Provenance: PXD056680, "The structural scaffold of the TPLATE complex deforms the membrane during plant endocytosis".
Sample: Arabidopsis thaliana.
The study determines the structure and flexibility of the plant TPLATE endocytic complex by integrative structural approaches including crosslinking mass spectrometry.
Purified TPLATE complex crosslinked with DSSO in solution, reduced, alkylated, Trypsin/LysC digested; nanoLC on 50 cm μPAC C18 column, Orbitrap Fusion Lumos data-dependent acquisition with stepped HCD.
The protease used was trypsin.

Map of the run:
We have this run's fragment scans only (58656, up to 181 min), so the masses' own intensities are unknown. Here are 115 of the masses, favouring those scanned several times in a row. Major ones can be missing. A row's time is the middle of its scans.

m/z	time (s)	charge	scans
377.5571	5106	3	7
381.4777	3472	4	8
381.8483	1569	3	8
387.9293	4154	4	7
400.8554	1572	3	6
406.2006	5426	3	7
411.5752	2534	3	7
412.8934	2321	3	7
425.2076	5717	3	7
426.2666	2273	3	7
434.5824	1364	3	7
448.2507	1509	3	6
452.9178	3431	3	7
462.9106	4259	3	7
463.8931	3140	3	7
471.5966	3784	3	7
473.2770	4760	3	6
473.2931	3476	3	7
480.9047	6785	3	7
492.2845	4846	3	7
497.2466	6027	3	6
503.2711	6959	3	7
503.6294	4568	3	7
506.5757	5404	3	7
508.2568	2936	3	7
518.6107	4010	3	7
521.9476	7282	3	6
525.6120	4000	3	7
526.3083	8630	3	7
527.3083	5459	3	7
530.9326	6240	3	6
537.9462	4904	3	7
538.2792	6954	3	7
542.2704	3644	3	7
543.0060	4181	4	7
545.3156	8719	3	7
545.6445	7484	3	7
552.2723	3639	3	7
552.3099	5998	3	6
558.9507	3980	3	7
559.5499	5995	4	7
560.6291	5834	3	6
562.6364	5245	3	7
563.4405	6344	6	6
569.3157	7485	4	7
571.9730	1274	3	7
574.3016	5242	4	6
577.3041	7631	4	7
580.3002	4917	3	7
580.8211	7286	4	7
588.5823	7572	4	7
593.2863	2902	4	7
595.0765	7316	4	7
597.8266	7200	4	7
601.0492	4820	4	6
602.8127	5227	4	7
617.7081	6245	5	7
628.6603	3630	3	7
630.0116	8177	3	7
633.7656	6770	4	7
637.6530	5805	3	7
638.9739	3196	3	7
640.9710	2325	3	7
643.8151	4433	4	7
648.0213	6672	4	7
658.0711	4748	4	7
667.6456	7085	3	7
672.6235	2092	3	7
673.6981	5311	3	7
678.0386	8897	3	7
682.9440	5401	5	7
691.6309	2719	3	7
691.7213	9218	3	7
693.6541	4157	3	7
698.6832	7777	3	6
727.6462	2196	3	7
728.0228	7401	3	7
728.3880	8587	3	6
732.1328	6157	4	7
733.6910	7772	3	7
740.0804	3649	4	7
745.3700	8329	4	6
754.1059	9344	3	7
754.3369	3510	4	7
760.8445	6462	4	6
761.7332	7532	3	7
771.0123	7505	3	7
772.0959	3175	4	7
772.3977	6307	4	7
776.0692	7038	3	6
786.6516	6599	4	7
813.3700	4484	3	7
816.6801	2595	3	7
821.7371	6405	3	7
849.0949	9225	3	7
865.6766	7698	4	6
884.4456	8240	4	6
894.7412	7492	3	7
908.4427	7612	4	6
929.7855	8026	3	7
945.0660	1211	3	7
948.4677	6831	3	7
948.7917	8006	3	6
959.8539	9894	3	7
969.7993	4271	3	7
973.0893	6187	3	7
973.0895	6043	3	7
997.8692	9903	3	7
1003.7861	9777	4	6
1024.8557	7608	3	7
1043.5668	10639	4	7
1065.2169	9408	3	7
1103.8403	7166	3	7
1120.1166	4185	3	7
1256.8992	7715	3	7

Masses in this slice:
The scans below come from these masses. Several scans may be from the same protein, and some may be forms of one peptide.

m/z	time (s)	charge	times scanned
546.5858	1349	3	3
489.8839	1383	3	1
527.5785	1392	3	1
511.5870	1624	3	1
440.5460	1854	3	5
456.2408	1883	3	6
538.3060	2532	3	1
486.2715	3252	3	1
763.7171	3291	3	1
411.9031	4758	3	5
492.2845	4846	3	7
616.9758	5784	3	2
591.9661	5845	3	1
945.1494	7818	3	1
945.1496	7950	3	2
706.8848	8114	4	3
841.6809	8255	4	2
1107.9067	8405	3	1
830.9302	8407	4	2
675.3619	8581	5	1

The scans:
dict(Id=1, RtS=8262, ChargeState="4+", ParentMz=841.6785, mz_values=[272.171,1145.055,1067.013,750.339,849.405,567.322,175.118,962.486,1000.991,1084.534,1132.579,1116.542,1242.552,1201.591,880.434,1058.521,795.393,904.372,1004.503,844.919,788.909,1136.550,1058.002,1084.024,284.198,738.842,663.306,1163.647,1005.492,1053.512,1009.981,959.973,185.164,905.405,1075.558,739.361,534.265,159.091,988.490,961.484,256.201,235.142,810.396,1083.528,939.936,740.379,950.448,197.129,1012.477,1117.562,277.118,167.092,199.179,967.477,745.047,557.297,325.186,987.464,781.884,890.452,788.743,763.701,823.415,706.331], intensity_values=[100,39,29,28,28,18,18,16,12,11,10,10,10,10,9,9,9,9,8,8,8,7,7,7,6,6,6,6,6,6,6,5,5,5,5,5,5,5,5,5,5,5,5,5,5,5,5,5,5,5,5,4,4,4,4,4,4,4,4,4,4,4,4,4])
Proposed peptide: [Carbamyl]-VYC[Carbamidomethyl]MVAHPLQPHLVATGTNVGIIVSEFDPR
Est. probability: 0.55
Protein: Transducin/WD40 repeat-like superfamily protein (TWD40-2, F4KIH8), if the peptide is right
Peak assignments: 175.118 -> y1, 272.171 -> y2, 534.265 -> y4, 663.306 -> y5, 750.339 -> y6, 849.405 -> y7, 962.486 -> y8, 1075.558 -> y9, 1132.579 -> y10, 904.372 -> b7, 1242.552 -> b10, 738.842 -> b12++, 795.393 -> b13++, 844.919 -> b14++, 880.434 -> b15++, 1009.981 -> b18++, 1067.013 -> b19++, 1116.542 -> b20++, 1145.055 -> b21++, 763.701 -> b21+++, 1201.591 -> b22++, 1004.503 -> y19-NH3++, 950.448 -> b17-H2O++, 1000.991 -> b18-H2O++, 1058.002 -> b19-H2O++, 1058.521 -> b19-NH3++, 1136.550 -> b21-NH3++, 277.118 -> internal EF

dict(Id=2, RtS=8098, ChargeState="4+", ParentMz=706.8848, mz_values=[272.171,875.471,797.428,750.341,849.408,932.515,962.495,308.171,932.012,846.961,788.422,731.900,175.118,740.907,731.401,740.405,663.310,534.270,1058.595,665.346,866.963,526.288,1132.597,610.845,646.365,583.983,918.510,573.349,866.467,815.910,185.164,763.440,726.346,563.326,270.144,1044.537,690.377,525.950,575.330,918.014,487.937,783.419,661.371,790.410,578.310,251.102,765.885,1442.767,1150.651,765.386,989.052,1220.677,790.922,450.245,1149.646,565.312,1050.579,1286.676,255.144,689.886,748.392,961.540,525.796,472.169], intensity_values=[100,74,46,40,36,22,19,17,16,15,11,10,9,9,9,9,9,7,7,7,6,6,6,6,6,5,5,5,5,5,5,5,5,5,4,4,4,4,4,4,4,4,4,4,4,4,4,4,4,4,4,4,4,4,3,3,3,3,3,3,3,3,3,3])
Proposed peptide: VAHPLQPH[Carbamidomethyl]LVATGTNVGIIVSEFDPR
Est. probability: 0.70
Protein: Transducin/WD40 repeat-like superfamily protein (TWD40-2, F4KIH8), if the peptide is right
Peak assignments: 175.118 -> y1, 272.171 -> y2, 534.270 -> y4, 663.310 -> y5, 750.341 -> y6, 849.408 -> y7, 962.495 -> y8, 1132.597 -> y10, 308.171 -> b3, 646.365 -> b6, 1050.579 -> b9, 525.796 -> b9++, 1149.646 -> b10, 575.330 -> b10++, 1220.677 -> b11, 610.845 -> b11++, 661.371 -> b12++, 689.886 -> b13++, 740.405 -> b14++, 797.428 -> b15++, 846.961 -> b16++, 875.471 -> b17++, 583.983 -> b17+++, 932.012 -> b18++, 255.144 -> y2-NH3, 731.401 -> b14-H2O++, 788.422 -> b15-H2O++, 866.467 -> b17-H2O++, 866.963 -> b17-NH3++, 731.900 -> b14-H2O++ iso1, 740.907 -> b14++ iso1, 932.515 -> b18++ iso1, 1150.651 -> b10 iso1

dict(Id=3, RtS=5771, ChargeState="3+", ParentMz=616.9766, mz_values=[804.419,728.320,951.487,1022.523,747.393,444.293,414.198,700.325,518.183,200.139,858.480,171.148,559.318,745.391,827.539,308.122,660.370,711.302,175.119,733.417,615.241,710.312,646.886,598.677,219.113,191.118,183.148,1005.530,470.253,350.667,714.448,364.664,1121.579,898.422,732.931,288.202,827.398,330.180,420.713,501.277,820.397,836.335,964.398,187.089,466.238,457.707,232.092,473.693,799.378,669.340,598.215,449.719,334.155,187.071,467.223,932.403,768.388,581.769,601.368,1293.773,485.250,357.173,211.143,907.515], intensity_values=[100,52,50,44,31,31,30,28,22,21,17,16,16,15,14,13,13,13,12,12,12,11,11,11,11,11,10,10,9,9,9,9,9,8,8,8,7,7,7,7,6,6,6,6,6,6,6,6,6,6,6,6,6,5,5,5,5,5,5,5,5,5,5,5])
Proposed peptide: SSGGD[Carbamidomethyl]GPLVAFGSTDGVIR
Est. probability: 0.25
Close rivals: [Carbamidomethyl]-SSGGDGPLVAFGSTDGVIR - 0.20
Protein: Transducin/WD40 repeat-like superfamily protein (TWD40-2, F4KIH8), if the peptide is right
Peak assignments under the best match: 175.119 -> y1, 288.202 -> y2, 444.293 -> y4, 559.318 -> y5, 660.370 -> y6, 747.393 -> y7, 804.419 -> y8, 951.487 -> y9, 1022.523 -> y10, 232.092 -> b3, 518.183 -> b6, 615.241 -> b7, 728.320 -> b8, 898.422 -> b10, 710.312 -> b8-H2O, 700.325 -> a8, 183.148 -> internal PL-CO, 191.118 -> internal AF-CO, 211.143 -> internal PL, 219.113 -> internal AF

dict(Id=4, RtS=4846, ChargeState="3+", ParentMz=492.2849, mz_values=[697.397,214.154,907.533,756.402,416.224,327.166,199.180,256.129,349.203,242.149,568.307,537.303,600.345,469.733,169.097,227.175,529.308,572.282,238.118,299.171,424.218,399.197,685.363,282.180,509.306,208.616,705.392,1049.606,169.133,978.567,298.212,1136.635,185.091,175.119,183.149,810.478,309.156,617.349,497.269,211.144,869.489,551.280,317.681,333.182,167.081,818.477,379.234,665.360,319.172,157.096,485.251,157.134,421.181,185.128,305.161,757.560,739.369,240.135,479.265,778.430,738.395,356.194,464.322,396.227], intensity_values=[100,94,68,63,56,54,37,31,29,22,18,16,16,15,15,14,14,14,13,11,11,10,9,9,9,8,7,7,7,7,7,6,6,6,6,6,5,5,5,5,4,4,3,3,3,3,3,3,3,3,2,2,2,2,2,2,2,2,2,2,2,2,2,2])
Proposed peptide: [Carbamidomethyl]-AIPSAAPLPALPGSR
Est. probability: 0.45
Protein: Transducin/WD40 repeat-like superfamily protein (TWD40-2, F4KIH8), if the peptide is right
Peak assignments: 175.119 -> y1, 319.172 -> y3, 416.224 -> y4, 208.616 -> y4++, 529.308 -> y5, 600.345 -> y6, 697.397 -> y7, 349.203 -> y7++, 810.478 -> y8, 907.533 -> y9, 978.567 -> y10, 1049.606 -> y11, 1136.635 -> y12, 617.349 -> y13++, 242.149 -> b2, 497.269 -> b5, 568.307 -> b6, 665.360 -> b7, 399.197 -> y4-NH3, 479.265 -> b5-H2O, 214.154 -> a2, 157.096 -> internal PS-CO, 157.134 -> internal AL-CO, 167.081 -> internal PS-H2O, 169.097 -> internal AP, 183.149 -> internal IP-CO, 185.091 -> internal PS, 185.128 -> internal AL, 211.144 -> internal IP, 238.118 -> internal PSA-H2O, 240.135 -> internal AAP, 256.129 -> internal PSA, 282.180 -> internal APL, 327.166 -> internal PSAA, 379.234 -> internal APLP, 424.218 -> internal PSAAP, 537.303 -> internal PSAAPL

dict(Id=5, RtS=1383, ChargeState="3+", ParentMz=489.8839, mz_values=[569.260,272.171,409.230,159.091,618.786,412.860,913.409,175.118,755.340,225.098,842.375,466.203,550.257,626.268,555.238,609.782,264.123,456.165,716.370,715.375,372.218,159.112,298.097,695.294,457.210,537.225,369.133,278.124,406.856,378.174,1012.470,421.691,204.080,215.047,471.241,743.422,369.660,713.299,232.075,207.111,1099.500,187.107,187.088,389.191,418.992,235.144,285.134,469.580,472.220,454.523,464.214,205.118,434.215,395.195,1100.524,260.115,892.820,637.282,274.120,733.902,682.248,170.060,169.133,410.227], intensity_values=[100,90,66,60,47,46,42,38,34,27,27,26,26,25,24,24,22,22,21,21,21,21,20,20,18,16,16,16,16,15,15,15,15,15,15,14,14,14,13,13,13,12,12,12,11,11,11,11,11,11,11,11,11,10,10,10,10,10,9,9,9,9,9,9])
Proposed peptide: AC[Carbamidomethyl]HSVASWC[Carbamidomethyl]HPR
Est. probability: 0.99
Protein: Transducin/WD40 repeat-like superfamily protein (TWD40-2, F4KIH8)
Peak assignments: 175.118 -> y1, 272.171 -> y2, 409.230 -> y3, 205.118 -> y3++, 569.260 -> y4, 285.134 -> y4++, 755.340 -> y5, 378.174 -> y5++, 842.375 -> y6, 421.691 -> y6++, 913.409 -> y7, 457.210 -> y7++, 1012.470 -> y8, 1099.500 -> y9, 550.257 -> y9++, 618.786 -> y10++, 412.860 -> y10+++, 466.203 -> y11+++, 232.075 -> b2, 369.133 -> b3, 456.165 -> b4, 555.238 -> b5, 278.124 -> b5++, 626.268 -> b6, 713.299 -> b7, 369.660 -> y5-NH3++, 609.782 -> y10-H2O++, 537.225 -> b5-H2O, 695.294 -> b7-H2O, 204.080 -> a2, 159.112 -> internal SV-CO, 187.107 -> internal SV, 225.098 -> internal HS, 274.120 -> internal SW, 298.097 -> internal C[Carbamidomethyl]H, 159.091 -> imm(W)

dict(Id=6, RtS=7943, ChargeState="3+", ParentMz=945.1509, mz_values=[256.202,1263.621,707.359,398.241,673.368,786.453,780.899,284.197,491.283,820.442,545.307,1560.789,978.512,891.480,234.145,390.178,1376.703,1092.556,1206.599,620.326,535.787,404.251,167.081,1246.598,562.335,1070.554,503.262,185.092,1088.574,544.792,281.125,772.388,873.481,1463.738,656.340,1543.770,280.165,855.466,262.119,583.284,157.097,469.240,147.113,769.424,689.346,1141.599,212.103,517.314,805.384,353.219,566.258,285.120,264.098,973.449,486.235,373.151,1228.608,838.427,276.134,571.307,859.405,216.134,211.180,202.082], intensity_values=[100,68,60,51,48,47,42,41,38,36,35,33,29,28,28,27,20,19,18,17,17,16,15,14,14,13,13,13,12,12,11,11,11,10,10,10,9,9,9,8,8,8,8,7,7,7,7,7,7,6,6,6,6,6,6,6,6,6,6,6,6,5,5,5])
Proposed peptide: [Carbamidomethyl]-LLNFQLSNTANPSLGNNSALSESGLSK
Est. probability: 0.70
Protein: Transducin/WD40 repeat-like superfamily protein (TWD40-2, F4KIH8), if the peptide is right
Peak assignments: 147.113 -> y1, 234.145 -> y2, 404.251 -> y4, 491.283 -> y5, 620.326 -> y6, 707.359 -> y7, 820.442 -> y8, 891.480 -> y9, 978.512 -> y10, 1092.556 -> y11, 1206.599 -> y12, 1263.621 -> y13, 1376.703 -> y14, 1463.738 -> y15, 1560.789 -> y16, 780.899 -> y16++, 284.197 -> b2, 398.241 -> b3, 545.307 -> b4, 673.368 -> b5, 786.453 -> b6, 873.481 -> b7, 1088.574 -> b9, 216.134 -> y2-H2O, 689.346 -> y7-H2O, 1246.598 -> y13-NH3, 1543.770 -> y16-NH3, 772.388 -> y16-NH3++, 656.340 -> b5-NH3, 769.424 -> b6-NH3, 855.466 -> b7-H2O, 1141.599 -> b10-H2O, 256.202 -> a2, 517.314 -> a4, 157.097 -> internal PS-CO, 167.081 -> internal PS-H2O, 185.092 -> internal PS, 202.082 -> internal SN, 212.103 -> internal NP, 262.119 -> internal NF, 276.134 -> internal FQ, 373.151 -> internal GNNS, 390.178 -> internal NFQ, 469.240 -> internal PSLGN, 503.262 -> internal LNFQ, 583.284 -> internal PSLGNN

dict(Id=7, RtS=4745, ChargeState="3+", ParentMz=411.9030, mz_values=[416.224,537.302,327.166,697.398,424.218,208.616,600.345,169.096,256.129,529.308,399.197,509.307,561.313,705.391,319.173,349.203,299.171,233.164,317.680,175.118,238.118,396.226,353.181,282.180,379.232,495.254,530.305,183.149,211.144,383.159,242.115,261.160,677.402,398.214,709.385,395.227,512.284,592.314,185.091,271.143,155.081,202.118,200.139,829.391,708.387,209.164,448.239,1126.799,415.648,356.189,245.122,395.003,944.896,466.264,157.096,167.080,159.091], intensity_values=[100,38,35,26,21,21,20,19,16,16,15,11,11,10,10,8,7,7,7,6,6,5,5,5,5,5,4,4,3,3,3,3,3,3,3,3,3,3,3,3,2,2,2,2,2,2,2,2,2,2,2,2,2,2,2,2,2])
Proposed peptide: PSAAPLPALPGSR
Est. probability: 0.99
Protein: Transducin/WD40 repeat-like superfamily protein (TWD40-2, F4KIH8)
Peak assignments: 175.118 -> y1, 319.173 -> y3, 416.224 -> y4, 208.616 -> y4++, 529.308 -> y5, 600.345 -> y6, 697.398 -> y7, 349.203 -> y7++, 185.091 -> b2, 256.129 -> b3, 327.166 -> b4, 424.218 -> b5, 537.302 -> b6, 705.391 -> b8, 245.122 -> y2-NH3, 398.214 -> y4-H2O, 399.197 -> y4-NH3, 512.284 -> y5-NH3, 167.080 -> b2-H2O, 238.118 -> b3-H2O, 157.096 -> a2, 299.171 -> a4, 396.226 -> a5, 509.307 -> a6, 155.081 -> internal PG, 169.096 -> internal AP, 183.149 -> internal PL-CO, 211.144 -> internal PL, 242.115 -> internal PGS, 282.180 -> internal APL, 379.232 -> internal APLP

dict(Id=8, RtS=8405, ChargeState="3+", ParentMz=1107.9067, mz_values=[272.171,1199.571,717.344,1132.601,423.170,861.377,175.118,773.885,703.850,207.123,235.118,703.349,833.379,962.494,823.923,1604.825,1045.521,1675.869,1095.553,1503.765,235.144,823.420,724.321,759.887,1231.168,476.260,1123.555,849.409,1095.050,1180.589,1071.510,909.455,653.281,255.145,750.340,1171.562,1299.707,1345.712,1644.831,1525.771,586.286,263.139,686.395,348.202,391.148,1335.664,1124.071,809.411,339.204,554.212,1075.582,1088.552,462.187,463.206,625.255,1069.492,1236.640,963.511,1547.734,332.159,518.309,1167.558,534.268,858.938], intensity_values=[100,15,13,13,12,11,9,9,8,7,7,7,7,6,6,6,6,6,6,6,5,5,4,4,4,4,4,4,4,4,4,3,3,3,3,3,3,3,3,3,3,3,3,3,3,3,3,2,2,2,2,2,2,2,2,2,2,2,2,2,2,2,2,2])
Proposed peptide: VYC[Carbamidomethyl]MVAHPLQPHLVATGTNVGIIVSEFDPR at M+1
Est. probability: 0.99
Protein: Transducin/WD40 repeat-like superfamily protein (TWD40-2, F4KIH8)
Peak assignments: 175.118 -> y1, 272.171 -> y2, 534.268 -> y4, 332.159 -> y5++, 750.340 -> y6, 849.409 -> y7, 962.494 -> y8, 1075.582 -> y9, 1132.601 -> y10, 1345.712 -> y12, 1503.765 -> y14, 1604.825 -> y15, 1675.869 -> y16, 263.139 -> b2, 423.170 -> b3, 554.212 -> b4, 653.281 -> b5, 724.321 -> b6, 861.377 -> b7, 1071.510 -> b9, 1199.571 -> b10, 717.344 -> b12++, 773.885 -> b13++, 823.420 -> b14++, 858.938 -> b15++, 909.455 -> b16++, 1045.521 -> b19++, 1095.050 -> b20++, 1123.555 -> b21++, 1236.640 -> b23++, 255.145 -> y2-NH3, 235.144 -> a2, 833.379 -> a7, 207.123 -> internal HP-CO, 235.118 -> internal HP, 339.204 -> internal PLQ, 348.202 -> internal HPL, 391.148 -> internal C[Carbamidomethyl]MV, 462.187 -> internal C[Carbamidomethyl]MVA, 476.260 -> internal HPLQ, 518.309 -> internal PHLVA, 686.395 -> internal PLQPHL, 823.923 -> b14++ iso1, 1095.553 -> b20++ iso1

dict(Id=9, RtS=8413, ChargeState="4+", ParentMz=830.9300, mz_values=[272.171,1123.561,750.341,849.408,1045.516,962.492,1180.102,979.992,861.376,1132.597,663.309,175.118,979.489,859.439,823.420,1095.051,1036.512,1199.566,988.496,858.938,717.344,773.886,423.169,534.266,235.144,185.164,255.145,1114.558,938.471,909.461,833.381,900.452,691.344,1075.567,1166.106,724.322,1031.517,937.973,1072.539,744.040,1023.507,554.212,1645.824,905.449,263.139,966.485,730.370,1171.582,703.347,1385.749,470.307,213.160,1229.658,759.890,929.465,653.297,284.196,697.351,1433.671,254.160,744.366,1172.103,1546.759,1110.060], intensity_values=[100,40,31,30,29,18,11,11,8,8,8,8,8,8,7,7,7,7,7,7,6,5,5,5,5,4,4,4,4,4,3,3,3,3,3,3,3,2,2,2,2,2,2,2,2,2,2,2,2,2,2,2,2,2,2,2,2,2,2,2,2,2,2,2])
Proposed peptide: VYC[Carbamidomethyl]MVAHPLQPHLVATGTNVGIIVSEFDPR
Est. probability: 0.99
Protein: Transducin/WD40 repeat-like superfamily protein (TWD40-2, F4KIH8)
Peak assignments: 175.118 -> y1, 272.171 -> y2, 534.266 -> y4, 663.309 -> y5, 750.341 -> y6, 849.408 -> y7, 962.492 -> y8, 1075.567 -> y9, 1132.597 -> y10, 263.139 -> b2, 423.169 -> b3, 554.212 -> b4, 861.376 -> b7, 1199.566 -> b10, 1433.671 -> b12, 717.344 -> b12++, 1546.759 -> b13, 773.886 -> b13++, 1645.824 -> b14, 823.420 -> b14++, 858.938 -> b15++, 909.461 -> b16++, 937.973 -> b17++, 988.496 -> b18++, 1045.516 -> b19++, 697.351 -> b19+++, 1095.051 -> b20++, 730.370 -> b20+++, 1123.561 -> b21++, 1180.102 -> b22++, 254.160 -> y2-H2O, 255.145 -> y2-NH3, 900.452 -> b16-H2O++, 929.465 -> b17-NH3++, 979.489 -> b18-H2O++, 979.992 -> b18-NH3++, 1036.512 -> b19-H2O++, 1114.558 -> b21-H2O++, 1171.582 -> b22-NH3++, 235.144 -> a2, 833.381 -> a7, 185.164 -> internal LV-CO, 213.160 -> internal LV, 284.196 -> internal LVA, 859.439 -> b15++ iso1, 938.471 -> b17++ iso1

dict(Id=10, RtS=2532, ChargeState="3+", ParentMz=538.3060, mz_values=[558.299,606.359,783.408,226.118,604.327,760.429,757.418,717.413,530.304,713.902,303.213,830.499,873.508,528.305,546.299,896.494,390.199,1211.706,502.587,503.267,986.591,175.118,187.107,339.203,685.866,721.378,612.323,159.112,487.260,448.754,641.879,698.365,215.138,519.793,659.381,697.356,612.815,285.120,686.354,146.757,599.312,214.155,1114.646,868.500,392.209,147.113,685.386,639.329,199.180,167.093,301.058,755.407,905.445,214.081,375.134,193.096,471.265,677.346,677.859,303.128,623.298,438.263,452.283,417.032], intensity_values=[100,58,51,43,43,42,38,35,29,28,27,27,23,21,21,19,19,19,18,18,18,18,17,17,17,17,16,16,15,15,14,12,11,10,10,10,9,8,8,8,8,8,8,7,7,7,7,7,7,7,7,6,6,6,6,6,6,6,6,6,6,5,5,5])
Proposed peptide: RVSGSAPQLITIGADK
Est. probability: 0.99
Protein: Transducin/WD40 repeat-like superfamily protein (TWD40-2, F4KIH8)
Peak assignments: 147.113 -> y1, 167.093 -> y3++, 390.199 -> y4, 604.327 -> y6, 717.413 -> y7, 830.499 -> y8, 528.305 -> y10++, 487.260 -> b5, 558.299 -> b6, 783.408 -> b8, 392.209 -> b8++, 896.494 -> b9, 448.754 -> b9++, 471.265 -> y9-NH3++, 519.793 -> y10-NH3++, 530.304 -> a6, 868.500 -> a9, 303.128 -> internal SGSA, 339.203 -> internal PQL, 452.283 -> internal PQLI

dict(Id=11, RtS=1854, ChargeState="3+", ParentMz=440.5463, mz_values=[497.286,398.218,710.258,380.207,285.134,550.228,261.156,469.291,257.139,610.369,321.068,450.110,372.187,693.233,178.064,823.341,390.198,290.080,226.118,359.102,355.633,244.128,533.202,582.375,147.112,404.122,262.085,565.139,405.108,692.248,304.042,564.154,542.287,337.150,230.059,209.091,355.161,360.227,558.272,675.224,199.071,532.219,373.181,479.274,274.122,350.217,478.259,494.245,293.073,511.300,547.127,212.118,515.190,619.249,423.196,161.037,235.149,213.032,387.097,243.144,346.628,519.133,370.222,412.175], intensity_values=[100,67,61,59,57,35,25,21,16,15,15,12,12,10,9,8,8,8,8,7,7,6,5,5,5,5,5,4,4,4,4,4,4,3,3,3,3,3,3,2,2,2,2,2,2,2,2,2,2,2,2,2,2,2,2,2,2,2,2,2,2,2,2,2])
Proposed peptide: HFLVIC[Carbamidomethyl]C[Carbamidomethyl]ENK
Est. probability: 0.99
Protein: Transducin/WD40 repeat-like superfamily protein (TWD40-2, F4KIH8)
Peak assignments: 147.112 -> y1, 261.156 -> y2, 390.198 -> y3, 550.228 -> y4, 710.258 -> y5, 355.633 -> y5++, 823.341 -> y6, 412.175 -> y6++, 285.134 -> b2, 398.218 -> b3, 497.286 -> b4, 610.369 -> b5, 243.144 -> y2-H2O, 244.128 -> y2-NH3, 372.187 -> y3-H2O, 532.219 -> y4-H2O, 533.202 -> y4-NH3, 692.248 -> y5-H2O, 693.233 -> y5-NH3, 346.628 -> y5-H2O++, 380.207 -> b3-H2O, 479.274 -> b4-H2O, 257.139 -> a2, 370.222 -> a3, 469.291 -> a4, 582.375 -> a5, 262.085 -> internal C[Carbamidomethyl]E-CO, 274.122 -> internal IC[Carbamidomethyl], 290.080 -> internal C[Carbamidomethyl]E, 293.073 -> internal C[Carbamidomethyl]C[Carbamidomethyl]-CO, 321.068 -> internal C[Carbamidomethyl]C[Carbamidomethyl], 360.227 -> internal FLV, 404.122 -> internal C[Carbamidomethyl]EN, 450.110 -> internal C[Carbamidomethyl]C[Carbamidomethyl]E, 564.154 -> internal C[Carbamidomethyl]C[Carbamidomethyl]EN

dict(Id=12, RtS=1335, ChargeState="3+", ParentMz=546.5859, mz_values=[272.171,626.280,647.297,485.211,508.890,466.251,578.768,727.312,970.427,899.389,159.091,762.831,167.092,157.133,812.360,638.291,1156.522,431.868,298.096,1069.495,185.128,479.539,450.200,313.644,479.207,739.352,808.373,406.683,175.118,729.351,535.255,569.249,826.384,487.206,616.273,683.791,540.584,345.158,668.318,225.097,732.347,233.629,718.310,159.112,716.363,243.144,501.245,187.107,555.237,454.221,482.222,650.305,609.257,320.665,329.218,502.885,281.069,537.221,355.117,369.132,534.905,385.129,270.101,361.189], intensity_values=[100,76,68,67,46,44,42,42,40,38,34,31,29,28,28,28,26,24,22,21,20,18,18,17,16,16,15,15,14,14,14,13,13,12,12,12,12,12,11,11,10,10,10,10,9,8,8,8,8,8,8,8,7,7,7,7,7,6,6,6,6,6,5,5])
Proposed peptide: LAC[Carbamidomethyl]HSVASWC[Carbamidomethyl]H[Carbamidomethyl]PR
Est. probability: 0.90
Protein: Transducin/WD40 repeat-like superfamily protein (TWD40-2, F4KIH8)
Peak assignments: 175.118 -> y1, 272.171 -> y2, 466.251 -> y3, 233.629 -> y3++, 626.280 -> y4, 313.644 -> y4++, 812.360 -> y5, 406.683 -> y5++, 899.389 -> y6, 450.200 -> y6++, 970.427 -> y7, 1069.495 -> y8, 535.255 -> y8++, 1156.522 -> y9, 578.768 -> y9++, 647.297 -> y10++, 431.868 -> y10+++, 727.312 -> y11++, 485.211 -> y11+++, 762.831 -> y12++, 508.890 -> y12+++, 185.128 -> b2, 345.158 -> b3, 569.249 -> b5, 668.318 -> b6, 739.352 -> b7, 826.384 -> b8, 683.791 -> b11++, 609.257 -> y4-NH3, 638.291 -> y10-H2O++, 718.310 -> y11-H2O++, 650.305 -> b6-H2O, 808.373 -> b8-H2O, 157.133 -> a2, 540.584 -> precursor-H2O+++, 159.112 -> internal SV-CO, 187.107 -> internal SV, 225.097 -> internal HS, 270.101 -> internal C[Carbamidomethyl]H-CO, 298.096 -> internal C[Carbamidomethyl]H, 355.117 -> internal C[Carbamidomethyl]H[Carbamidomethyl], 369.132 -> internal AC[Carbamidomethyl]H, 385.129 -> internal C[Carbamidomethyl]HS, 159.091 -> imm(W)

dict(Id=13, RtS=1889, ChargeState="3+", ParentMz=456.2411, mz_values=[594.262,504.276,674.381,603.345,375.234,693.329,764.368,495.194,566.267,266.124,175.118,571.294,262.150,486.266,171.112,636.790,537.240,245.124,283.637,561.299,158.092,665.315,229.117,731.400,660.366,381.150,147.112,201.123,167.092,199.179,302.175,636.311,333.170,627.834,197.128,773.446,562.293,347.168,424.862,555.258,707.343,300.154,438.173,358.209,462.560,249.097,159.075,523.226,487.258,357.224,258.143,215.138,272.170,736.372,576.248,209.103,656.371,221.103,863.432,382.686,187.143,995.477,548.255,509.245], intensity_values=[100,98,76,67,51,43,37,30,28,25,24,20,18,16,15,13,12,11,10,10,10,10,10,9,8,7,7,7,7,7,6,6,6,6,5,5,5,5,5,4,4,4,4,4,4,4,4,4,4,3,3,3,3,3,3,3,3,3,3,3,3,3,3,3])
Proposed peptide: AH[Carbamidomethyl]DGGVVAVELSR
Est. probability: 0.40
Close rivals: [Carbamidomethyl]-AHDGGVVAVELSR - 0.35
Protein: Transducin/WD40 repeat-like superfamily protein (TWD40-2, F4KIH8), if the peptide is right
Peak assignments under the best match: 175.118 -> y1, 262.150 -> y2, 375.234 -> y3, 504.276 -> y4, 603.345 -> y5, 302.175 -> y5++, 674.381 -> y6, 773.446 -> y7, 266.124 -> b2, 381.150 -> b3, 438.173 -> b4, 495.194 -> b5, 594.262 -> b6, 693.329 -> b7, 347.168 -> b7++, 764.368 -> b8, 382.686 -> b8++, 863.432 -> b9, 158.092 -> y1-NH3, 245.124 -> y2-NH3, 357.224 -> y3-H2O, 358.209 -> y3-NH3, 486.266 -> y4-H2O, 656.371 -> y6-H2O, 576.248 -> b6-H2O, 566.267 -> a6, 736.372 -> a8, 171.112 -> internal VA, 201.123 -> internal LS, 229.117 -> internal VE, 300.154 -> internal AVE

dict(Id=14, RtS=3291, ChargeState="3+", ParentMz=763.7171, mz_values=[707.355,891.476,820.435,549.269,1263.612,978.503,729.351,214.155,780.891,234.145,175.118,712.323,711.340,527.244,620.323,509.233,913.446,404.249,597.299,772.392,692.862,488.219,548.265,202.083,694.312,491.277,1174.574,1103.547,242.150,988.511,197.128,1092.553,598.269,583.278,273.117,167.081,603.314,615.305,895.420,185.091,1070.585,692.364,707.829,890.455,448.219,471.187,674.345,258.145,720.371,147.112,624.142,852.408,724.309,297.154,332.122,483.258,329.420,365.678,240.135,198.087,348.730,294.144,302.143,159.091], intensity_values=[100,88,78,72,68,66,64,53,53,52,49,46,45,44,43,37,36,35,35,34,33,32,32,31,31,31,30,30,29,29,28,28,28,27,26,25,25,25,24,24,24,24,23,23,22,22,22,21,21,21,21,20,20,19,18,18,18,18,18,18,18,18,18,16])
Proposed peptide: QLSNTANPSLGNNSALSESGLSK
Est. probability: 0.99
Protein: Transducin/WD40 repeat-like superfamily protein (TWD40-2, F4KIH8)
Peak assignments: 147.112 -> y1, 234.145 -> y2, 404.249 -> y4, 491.277 -> y5, 620.323 -> y6, 707.355 -> y7, 820.435 -> y8, 891.476 -> y9, 978.503 -> y10, 1092.553 -> y11, 1263.612 -> y13, 780.891 -> y16++, 242.150 -> b2, 615.305 -> b6, 729.351 -> b7, 913.446 -> b9, 772.392 -> y16-NH3++, 527.244 -> b5-NH3, 597.299 -> b6-H2O, 711.340 -> b7-H2O, 712.323 -> b7-NH3, 895.420 -> b9-H2O, 214.155 -> a2, 167.081 -> internal PS-H2O, 185.091 -> internal PS, 202.083 -> internal SN, 240.135 -> internal SLG-H2O, 258.145 -> internal SLG, 273.117 -> internal NSA, 583.278 -> internal PSLGNN

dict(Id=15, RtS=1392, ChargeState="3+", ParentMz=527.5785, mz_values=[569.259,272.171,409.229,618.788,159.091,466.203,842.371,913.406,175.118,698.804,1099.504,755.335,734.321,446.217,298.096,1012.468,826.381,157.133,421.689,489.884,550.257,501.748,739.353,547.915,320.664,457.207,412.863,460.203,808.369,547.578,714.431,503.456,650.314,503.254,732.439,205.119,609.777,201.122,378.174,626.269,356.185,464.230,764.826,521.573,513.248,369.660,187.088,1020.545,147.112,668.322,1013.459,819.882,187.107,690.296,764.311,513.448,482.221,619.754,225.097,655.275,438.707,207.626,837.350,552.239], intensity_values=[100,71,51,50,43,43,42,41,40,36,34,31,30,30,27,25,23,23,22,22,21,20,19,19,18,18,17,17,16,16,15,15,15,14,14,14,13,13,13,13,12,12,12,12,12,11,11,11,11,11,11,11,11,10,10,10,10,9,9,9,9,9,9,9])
Relative to scan 12, the neutral mass is about 57.02 Da lighter. The peaks in common include scan 12's b6, b7, b8, y1 and y2. Shifted by that mass, divided by the ion's charge: that scan's b11++ to 655.275, y3 to 409.229, y3++ to 205.119, y5 to 755.335, y5++ to 378.174.
Proposed peptide: LAC[Carbamidomethyl]HSVASWC[Carbamidomethyl]HPR
Est. probability: 0.99
Protein: Transducin/WD40 repeat-like superfamily protein (TWD40-2, F4KIH8)
Peak assignments: 175.118 -> y1, 272.171 -> y2, 409.229 -> y3, 205.119 -> y3++, 755.335 -> y5, 378.174 -> y5++, 842.371 -> y6, 421.689 -> y6++, 913.406 -> y7, 457.207 -> y7++, 1099.504 -> y9, 550.257 -> y9++, 618.788 -> y10++, 412.863 -> y10+++, 698.804 -> y11++, 466.203 -> y11+++, 734.321 -> y12++, 489.884 -> y12+++, 482.221 -> b4, 668.322 -> b6, 739.353 -> b7, 826.381 -> b8, 1012.468 -> b9, 655.275 -> b11++, 552.239 -> y4-NH3, 369.660 -> y5-NH3++, 609.777 -> y10-H2O++, 690.296 -> y11-NH3++, 650.314 -> b6-H2O, 808.369 -> b8-H2O, 157.133 -> a2, 521.573 -> precursor-H2O+++, 187.107 -> internal SV, 225.097 -> internal HS, 298.096 -> internal C[Carbamidomethyl]H, 159.091 -> imm(W)

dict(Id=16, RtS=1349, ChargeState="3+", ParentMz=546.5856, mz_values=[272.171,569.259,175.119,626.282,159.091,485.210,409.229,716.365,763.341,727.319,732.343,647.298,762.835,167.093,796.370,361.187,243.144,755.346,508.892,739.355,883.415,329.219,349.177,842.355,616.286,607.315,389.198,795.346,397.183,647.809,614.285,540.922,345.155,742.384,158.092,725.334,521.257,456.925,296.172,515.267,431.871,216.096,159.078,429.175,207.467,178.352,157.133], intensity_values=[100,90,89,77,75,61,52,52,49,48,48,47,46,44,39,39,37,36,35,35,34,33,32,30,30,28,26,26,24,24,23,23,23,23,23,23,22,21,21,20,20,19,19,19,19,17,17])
Same precursor as scan 12 and at about the same time. A modification may sit on another residue here, which would move the fragments between the two sites. Shared peaks include that scan's y1, y2, y10++, y10+++, y11++, y11+++, y12++ and y12+++.
Proposed peptide: LAC[Carbamidomethyl]H[Carbamidomethyl]SVASWC[Carbamidomethyl]HPR
Est. probability: 0.70
Protein: Transducin/WD40 repeat-like superfamily protein (TWD40-2, F4KIH8), if the peptide is right
Peak assignments: 175.119 -> y1, 272.171 -> y2, 409.229 -> y3, 569.259 -> y4, 755.346 -> y5, 647.298 -> y10++, 431.871 -> y10+++, 727.319 -> y11++, 485.210 -> y11+++, 762.835 -> y12++, 508.892 -> y12+++, 345.155 -> b3, 626.282 -> b5, 725.334 -> b6, 796.370 -> b7, 883.415 -> b8, 158.092 -> y1-NH3, 157.133 -> a2, 159.078 -> internal AS, 159.091 -> imm(W), 763.341 -> y12++ iso1

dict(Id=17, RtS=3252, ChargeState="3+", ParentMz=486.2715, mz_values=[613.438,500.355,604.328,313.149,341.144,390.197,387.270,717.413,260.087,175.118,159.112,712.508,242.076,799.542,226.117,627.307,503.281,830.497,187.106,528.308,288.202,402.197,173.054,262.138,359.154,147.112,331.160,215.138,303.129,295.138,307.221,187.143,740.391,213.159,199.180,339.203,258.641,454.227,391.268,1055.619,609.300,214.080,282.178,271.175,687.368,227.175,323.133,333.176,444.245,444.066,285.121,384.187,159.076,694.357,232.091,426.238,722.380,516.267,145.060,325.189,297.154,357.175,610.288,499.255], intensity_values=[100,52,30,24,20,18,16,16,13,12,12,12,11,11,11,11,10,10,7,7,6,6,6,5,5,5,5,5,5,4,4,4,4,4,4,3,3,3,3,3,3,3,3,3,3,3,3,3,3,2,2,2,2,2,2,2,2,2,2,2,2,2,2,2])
Relative to scan 10, the neutral mass is about 156.10 Da lighter. The peaks in common include that scan's y1, y4, y6, y7, y8 and y10++. Shifted by that mass: scan 10's b5 to 331.160 (b4 here), b6 to 402.197 (b5 here), b8 to 627.307 (b7 here), b9 to 740.391 (b8 here).
Proposed peptide: VSGSAPQLITIGADK
Est. probability: 0.99
Protein: Transducin/WD40 repeat-like superfamily protein (TWD40-2, F4KIH8)
Peak assignments: 147.112 -> y1, 262.138 -> y2, 333.176 -> y3, 390.197 -> y4, 503.281 -> y5, 604.328 -> y6, 717.413 -> y7, 830.497 -> y8, 528.308 -> y10++, 187.106 -> b2, 331.160 -> b4, 402.197 -> b5, 499.255 -> b6, 627.307 -> b7, 740.391 -> b8, 226.117 -> b3-H2O, 313.149 -> b4-H2O, 384.187 -> b5-H2O, 609.300 -> b7-H2O, 722.380 -> b8-H2O, 159.112 -> a2, 214.080 -> internal SGS-H2O, 232.091 -> internal SGS, 297.154 -> internal APQ, 303.129 -> internal SGSA, 339.203 -> internal PQL, 357.175 -> internal IGAD

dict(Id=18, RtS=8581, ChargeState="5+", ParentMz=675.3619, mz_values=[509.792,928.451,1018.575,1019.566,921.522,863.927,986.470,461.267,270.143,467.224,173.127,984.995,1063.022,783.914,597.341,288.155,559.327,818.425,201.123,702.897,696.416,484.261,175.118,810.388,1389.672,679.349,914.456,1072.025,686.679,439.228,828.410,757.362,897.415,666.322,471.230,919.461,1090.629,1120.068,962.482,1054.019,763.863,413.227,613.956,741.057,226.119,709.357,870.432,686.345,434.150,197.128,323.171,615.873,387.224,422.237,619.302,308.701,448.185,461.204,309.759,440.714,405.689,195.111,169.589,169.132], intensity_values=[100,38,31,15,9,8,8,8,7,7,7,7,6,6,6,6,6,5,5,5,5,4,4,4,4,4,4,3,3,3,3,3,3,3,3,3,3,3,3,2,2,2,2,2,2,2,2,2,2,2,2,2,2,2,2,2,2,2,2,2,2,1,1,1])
Proposed peptide: SIEHPTYSALTRPLC[Carbamidomethyl]ELSSLVPPQVLATHR
Est. probability: 0.99
Protein: Transducin/WD40 repeat-like superfamily protein (TWD40-2, F4KIH8)
Peak assignments: 175.118 -> y1, 413.227 -> y3, 484.261 -> y4, 597.341 -> y5, 696.416 -> y6, 921.522 -> y8, 461.267 -> y8++, 1018.575 -> y9, 509.792 -> y9++, 559.327 -> y10++, 615.873 -> y11++, 702.897 -> y13++, 201.123 -> b2, 467.224 -> b4, 783.914 -> b14++, 863.927 -> b15++, 928.451 -> b16++, 619.302 -> b16+++, 984.995 -> b17++, 1072.025 -> b19++, 405.689 -> b7-H2O++, 897.415 -> b8-H2O, 1063.022 -> b19-H2O++, 173.127 -> a2, 439.228 -> a4, 169.132 -> internal VP-CO, 195.111 -> internal PP, 197.128 -> internal VP, 226.119 -> internal PQ, 270.143 -> internal LSS-H2O, 288.155 -> internal LSS, 323.171 -> internal PPQ, 387.224 -> internal SSLV, 422.237 -> internal VPPQ

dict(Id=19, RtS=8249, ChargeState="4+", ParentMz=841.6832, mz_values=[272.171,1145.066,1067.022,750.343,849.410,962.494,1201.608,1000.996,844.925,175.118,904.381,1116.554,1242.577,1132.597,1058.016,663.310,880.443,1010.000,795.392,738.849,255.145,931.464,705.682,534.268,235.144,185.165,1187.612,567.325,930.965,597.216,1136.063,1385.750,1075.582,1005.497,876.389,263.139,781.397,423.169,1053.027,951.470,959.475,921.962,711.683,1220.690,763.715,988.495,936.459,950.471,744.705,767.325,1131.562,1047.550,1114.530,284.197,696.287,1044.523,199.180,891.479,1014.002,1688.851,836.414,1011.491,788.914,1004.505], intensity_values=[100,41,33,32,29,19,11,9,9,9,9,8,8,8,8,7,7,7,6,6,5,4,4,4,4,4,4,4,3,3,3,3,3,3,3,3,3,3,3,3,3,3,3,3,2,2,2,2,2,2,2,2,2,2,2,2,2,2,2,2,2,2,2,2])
Proposed peptide: no confident match

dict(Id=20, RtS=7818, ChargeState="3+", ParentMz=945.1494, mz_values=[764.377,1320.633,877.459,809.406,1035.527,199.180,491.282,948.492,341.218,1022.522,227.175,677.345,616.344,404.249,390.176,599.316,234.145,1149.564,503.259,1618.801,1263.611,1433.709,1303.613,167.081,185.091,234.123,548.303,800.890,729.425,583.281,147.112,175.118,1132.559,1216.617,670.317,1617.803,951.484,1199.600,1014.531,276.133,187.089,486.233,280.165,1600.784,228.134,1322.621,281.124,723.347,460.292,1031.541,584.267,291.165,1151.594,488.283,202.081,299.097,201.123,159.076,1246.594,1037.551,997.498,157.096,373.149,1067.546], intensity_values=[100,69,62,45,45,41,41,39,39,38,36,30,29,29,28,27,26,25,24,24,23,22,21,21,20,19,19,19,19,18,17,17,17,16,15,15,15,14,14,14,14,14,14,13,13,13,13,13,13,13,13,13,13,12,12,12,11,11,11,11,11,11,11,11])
Relative to scan 14, the neutral mass is about 544.30 Da heavier. The peaks in common include scan 14's y1, y2, y4 and y5.
Proposed peptide: LLNFQLSNTANPSLGNNSALSE[Carbamidomethyl]SGLSK
Est. probability: 0.75
Protein: Transducin/WD40 repeat-like superfamily protein (TWD40-2, F4KIH8), if the peptide is right
Peak assignments: 147.112 -> y1, 234.145 -> y2, 404.249 -> y4, 491.282 -> y5, 677.345 -> y6, 764.377 -> y7, 877.459 -> y8, 948.492 -> y9, 1035.527 -> y10, 1149.564 -> y11, 1263.611 -> y12, 1320.633 -> y13, 1433.709 -> y14, 1617.803 -> y16, 809.406 -> y16++, 227.175 -> b2, 341.218 -> b3, 488.283 -> b4, 616.344 -> b5, 729.425 -> b6, 1031.541 -> b9, 1216.617 -> b11, 1132.559 -> y11-NH3, 1246.594 -> y12-NH3, 1303.613 -> y13-NH3, 1600.784 -> y16-NH3, 800.890 -> y16-NH3++, 599.316 -> b5-NH3, 1014.531 -> b9-NH3, 1199.600 -> b11-NH3, 199.180 -> a2, 460.292 -> a4, 157.096 -> internal PS-CO, 159.076 -> internal SA, 167.081 -> internal PS-H2O, 185.091 -> internal PS, 201.123 -> internal LS, 202.081 -> internal SN, 228.134 -> internal LN, 276.133 -> internal FQ, 390.176 -> internal NFQ, 503.259 -> internal LNFQ, 583.281 -> internal PSLGNN, 1618.801 -> y16 iso1

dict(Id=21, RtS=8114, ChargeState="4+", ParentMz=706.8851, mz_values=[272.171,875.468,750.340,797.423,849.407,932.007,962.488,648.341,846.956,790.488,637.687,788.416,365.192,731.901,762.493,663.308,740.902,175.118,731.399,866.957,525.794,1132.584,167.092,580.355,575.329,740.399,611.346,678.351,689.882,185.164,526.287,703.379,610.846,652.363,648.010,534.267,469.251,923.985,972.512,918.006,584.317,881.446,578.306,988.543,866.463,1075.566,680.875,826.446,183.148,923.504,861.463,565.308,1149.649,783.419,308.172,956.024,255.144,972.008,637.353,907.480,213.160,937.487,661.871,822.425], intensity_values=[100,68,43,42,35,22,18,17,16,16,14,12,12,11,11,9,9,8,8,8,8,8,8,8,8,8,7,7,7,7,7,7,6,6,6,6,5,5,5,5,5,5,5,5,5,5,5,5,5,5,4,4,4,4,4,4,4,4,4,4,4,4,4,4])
Against scan 9, the neutral mass is about 496.18 Da lighter. Shared peaks include that scan's y2, y4, y5, y6, y7, y8, y9 and y10. Moved by the same mass, divided by the ion's charge: scan 9's b7 to 365.192 (b3 here), b10 to 703.379 (b6 here), b12 to 937.487 (b8 here), b12++ to 469.251 (b8++ here), b13++ to 525.794 (b9++ here).
Proposed peptide: VAH[Carbamidomethyl]PLQPHLVATGTNVGIIVSEFDPR
Est. probability: 0.60
Close rivals: [Carbamidomethyl]-VAHPLQPHLVATGTNVGIIVSEFDPR - 0.10
Protein: Transducin/WD40 repeat-like superfamily protein (TWD40-2, F4KIH8), if the peptide is right
Peak assignments under the best match: 175.118 -> y1, 272.171 -> y2, 534.267 -> y4, 663.308 -> y5, 750.340 -> y6, 849.407 -> y7, 962.488 -> y8, 1075.566 -> y9, 1132.584 -> y10, 788.416 -> y22+++, 365.192 -> b3, 575.329 -> b5, 703.379 -> b6, 937.487 -> b8, 469.251 -> b8++, 525.794 -> b9++, 1149.649 -> b10, 610.846 -> b11++, 689.882 -> b13++, 740.399 -> b14++, 797.423 -> b15++, 846.956 -> b16++, 875.468 -> b17++, 932.007 -> b18++, 988.543 -> b19++, 255.144 -> y2-NH3, 783.419 -> b7-NH3, 652.363 -> b12-H2O++, 680.875 -> b13-H2O++, 731.399 -> b14-H2O++, 731.901 -> b14-NH3++, 866.463 -> b17-H2O++, 866.957 -> b17-NH3++, 923.504 -> b18-NH3++, 185.164 -> internal LV-CO, 213.160 -> internal LV, 611.346 -> b11++ iso1, 740.902 -> b14++ iso1

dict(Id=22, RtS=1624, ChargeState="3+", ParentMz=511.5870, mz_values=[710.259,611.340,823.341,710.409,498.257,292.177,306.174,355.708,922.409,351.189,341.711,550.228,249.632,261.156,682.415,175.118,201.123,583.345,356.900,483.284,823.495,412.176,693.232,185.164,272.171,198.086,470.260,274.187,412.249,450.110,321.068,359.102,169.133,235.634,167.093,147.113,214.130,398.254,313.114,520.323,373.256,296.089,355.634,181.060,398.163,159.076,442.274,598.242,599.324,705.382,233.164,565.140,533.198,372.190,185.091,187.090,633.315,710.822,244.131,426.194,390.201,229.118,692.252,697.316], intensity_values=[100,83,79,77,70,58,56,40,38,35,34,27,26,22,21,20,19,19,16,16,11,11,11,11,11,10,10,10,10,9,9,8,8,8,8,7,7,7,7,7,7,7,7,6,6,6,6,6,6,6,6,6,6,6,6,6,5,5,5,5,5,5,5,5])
Against scan 11, the neutral mass is about 213.12 Da heavier. The peaks in common include that scan's y1, y2, y3, y4, y5, y5++, y6 and y6++. Shifted by that mass: scan 11's b2 to 498.257 (b4 here), b3 to 611.340 (b5 here), b4 to 710.409 (b6 here), b5 to 823.495 (b7 here).
Proposed peptide: GRHFLVIC[Carbamidomethyl]C[Carbamidomethyl]ENK
Est. probability: 0.99
Protein: Transducin/WD40 repeat-like superfamily protein (TWD40-2, F4KIH8)
Peak assignments: 147.113 -> y1, 261.156 -> y2, 390.201 -> y3, 550.228 -> y4, 710.259 -> y5, 355.634 -> y5++, 823.341 -> y6, 412.176 -> y6++, 922.409 -> y7, 214.130 -> b2, 351.189 -> b3, 498.257 -> b4, 249.632 -> b4++, 611.340 -> b5, 306.174 -> b5++, 710.409 -> b6, 355.708 -> b6++, 823.495 -> b7, 412.249 -> b7++, 244.131 -> y2-NH3, 372.190 -> y3-H2O, 187.090 -> y3-NH3++, 533.198 -> y4-NH3, 692.252 -> y5-H2O, 693.232 -> y5-NH3, 167.093 -> b3-H2O++, 470.260 -> a4, 583.345 -> a5, 682.415 -> a6, 321.068 -> internal C[Carbamidomethyl]C[Carbamidomethyl], 450.110 -> internal C[Carbamidomethyl]C[Carbamidomethyl]E

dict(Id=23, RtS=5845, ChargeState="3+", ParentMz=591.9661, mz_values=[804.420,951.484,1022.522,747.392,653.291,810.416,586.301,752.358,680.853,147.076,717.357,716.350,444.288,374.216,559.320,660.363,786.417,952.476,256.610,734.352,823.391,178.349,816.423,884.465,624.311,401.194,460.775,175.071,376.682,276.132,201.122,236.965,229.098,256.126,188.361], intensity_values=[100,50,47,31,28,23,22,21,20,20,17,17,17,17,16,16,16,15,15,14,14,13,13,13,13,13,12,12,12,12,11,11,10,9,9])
Proposed peptide: SSGGD[Dehydrated]GPLVAFGSTDGVIR
Est. probability: 0.70
Protein: Transducin/WD40 repeat-like superfamily protein (TWD40-2, F4KIH8), if the peptide is right
Peak assignments: 444.288 -> y4, 559.320 -> y5, 660.363 -> y6, 747.392 -> y7, 804.420 -> y8, 951.484 -> y9, 1022.522 -> y10, 175.071 -> b2, 653.291 -> b8, 752.358 -> b9, 823.391 -> b10, 786.417 -> y8-H2O, 734.352 -> b9-H2O, 147.076 -> a2, 276.132 -> internal AFG

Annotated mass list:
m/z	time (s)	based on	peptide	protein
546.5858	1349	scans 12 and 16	LAC[Carbamidomethyl]HSVASWC[Carbamidomethyl]H[Carbamidomethyl]PR	TWD40-2
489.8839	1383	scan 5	AC[Carbamidomethyl]HSVASWC[Carbamidomethyl]HPR	TWD40-2
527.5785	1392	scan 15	LAC[Carbamidomethyl]HSVASWC[Carbamidomethyl]HPR	TWD40-2
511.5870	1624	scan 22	GRHFLVIC[Carbamidomethyl]C[Carbamidomethyl]ENK	TWD40-2
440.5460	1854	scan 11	HFLVIC[Carbamidomethyl]C[Carbamidomethyl]ENK	TWD40-2
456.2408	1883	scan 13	AH[Carbamidomethyl]DGGVVAVELSR (only a guess)	TWD40-2, if the peptide is right
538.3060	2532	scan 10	RVSGSAPQLITIGADK	TWD40-2
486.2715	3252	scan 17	VSGSAPQLITIGADK	TWD40-2
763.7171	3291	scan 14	QLSNTANPSLGNNSALSESGLSK	TWD40-2
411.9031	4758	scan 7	PSAAPLPALPGSR	TWD40-2
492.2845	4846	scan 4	[Carbamidomethyl]-AIPSAAPLPALPGSR (only a guess)	TWD40-2, if the peptide is right
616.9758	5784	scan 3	SSGGD[Carbamidomethyl]GPLVAFGSTDGVIR (only a guess)	TWD40-2, if the peptide is right
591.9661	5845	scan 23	SSGGD[Dehydrated]GPLVAFGSTDGVIR (uncertain)	TWD40-2, if the peptide is right
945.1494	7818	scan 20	LLNFQLSNTANPSLGNNSALSE[Carbamidomethyl]SGLSK (uncertain)	TWD40-2, if the peptide is right
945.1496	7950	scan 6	[Carbamidomethyl]-LLNFQLSNTANPSLGNNSALSESGLSK (uncertain)	TWD40-2, if the peptide is right
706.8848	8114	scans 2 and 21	VAHPLQPH[Carbamidomethyl]LVATGTNVGIIVSEFDPR (uncertain)	TWD40-2, if the peptide is right
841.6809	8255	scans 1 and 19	[Carbamyl]-VYC[Carbamidomethyl]MVAHPLQPHLVATGTNVGIIVSEFDPR (uncertain)	TWD40-2, if the peptide is right
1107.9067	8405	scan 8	VYC[Carbamidomethyl]MVAHPLQPHLVATGTNVGIIVSEFDPR at M+1	TWD40-2
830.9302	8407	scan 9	VYC[Carbamidomethyl]MVAHPLQPHLVATGTNVGIIVSEFDPR	TWD40-2
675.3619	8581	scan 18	SIEHPTYSALTRPLC[Carbamidomethyl]ELSSLVPPQVLATHR	TWD40-2

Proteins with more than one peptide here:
- Scans 5, 7, 8, 9, 10, 11, 12, 14, 15, 17, 18 and 22: 10 peptides of Transducin/WD40 repeat-like superfamily protein (TWD40-2, F4KIH8). These scans cover residues 132-143, 273-288, 310-322, 339-368, 372-401, 404-416 and 434-456 of its 1377 residues. Scans 1, 2, 3, 4, 6, 13, 16, 20, 21 and 23 may belong here too.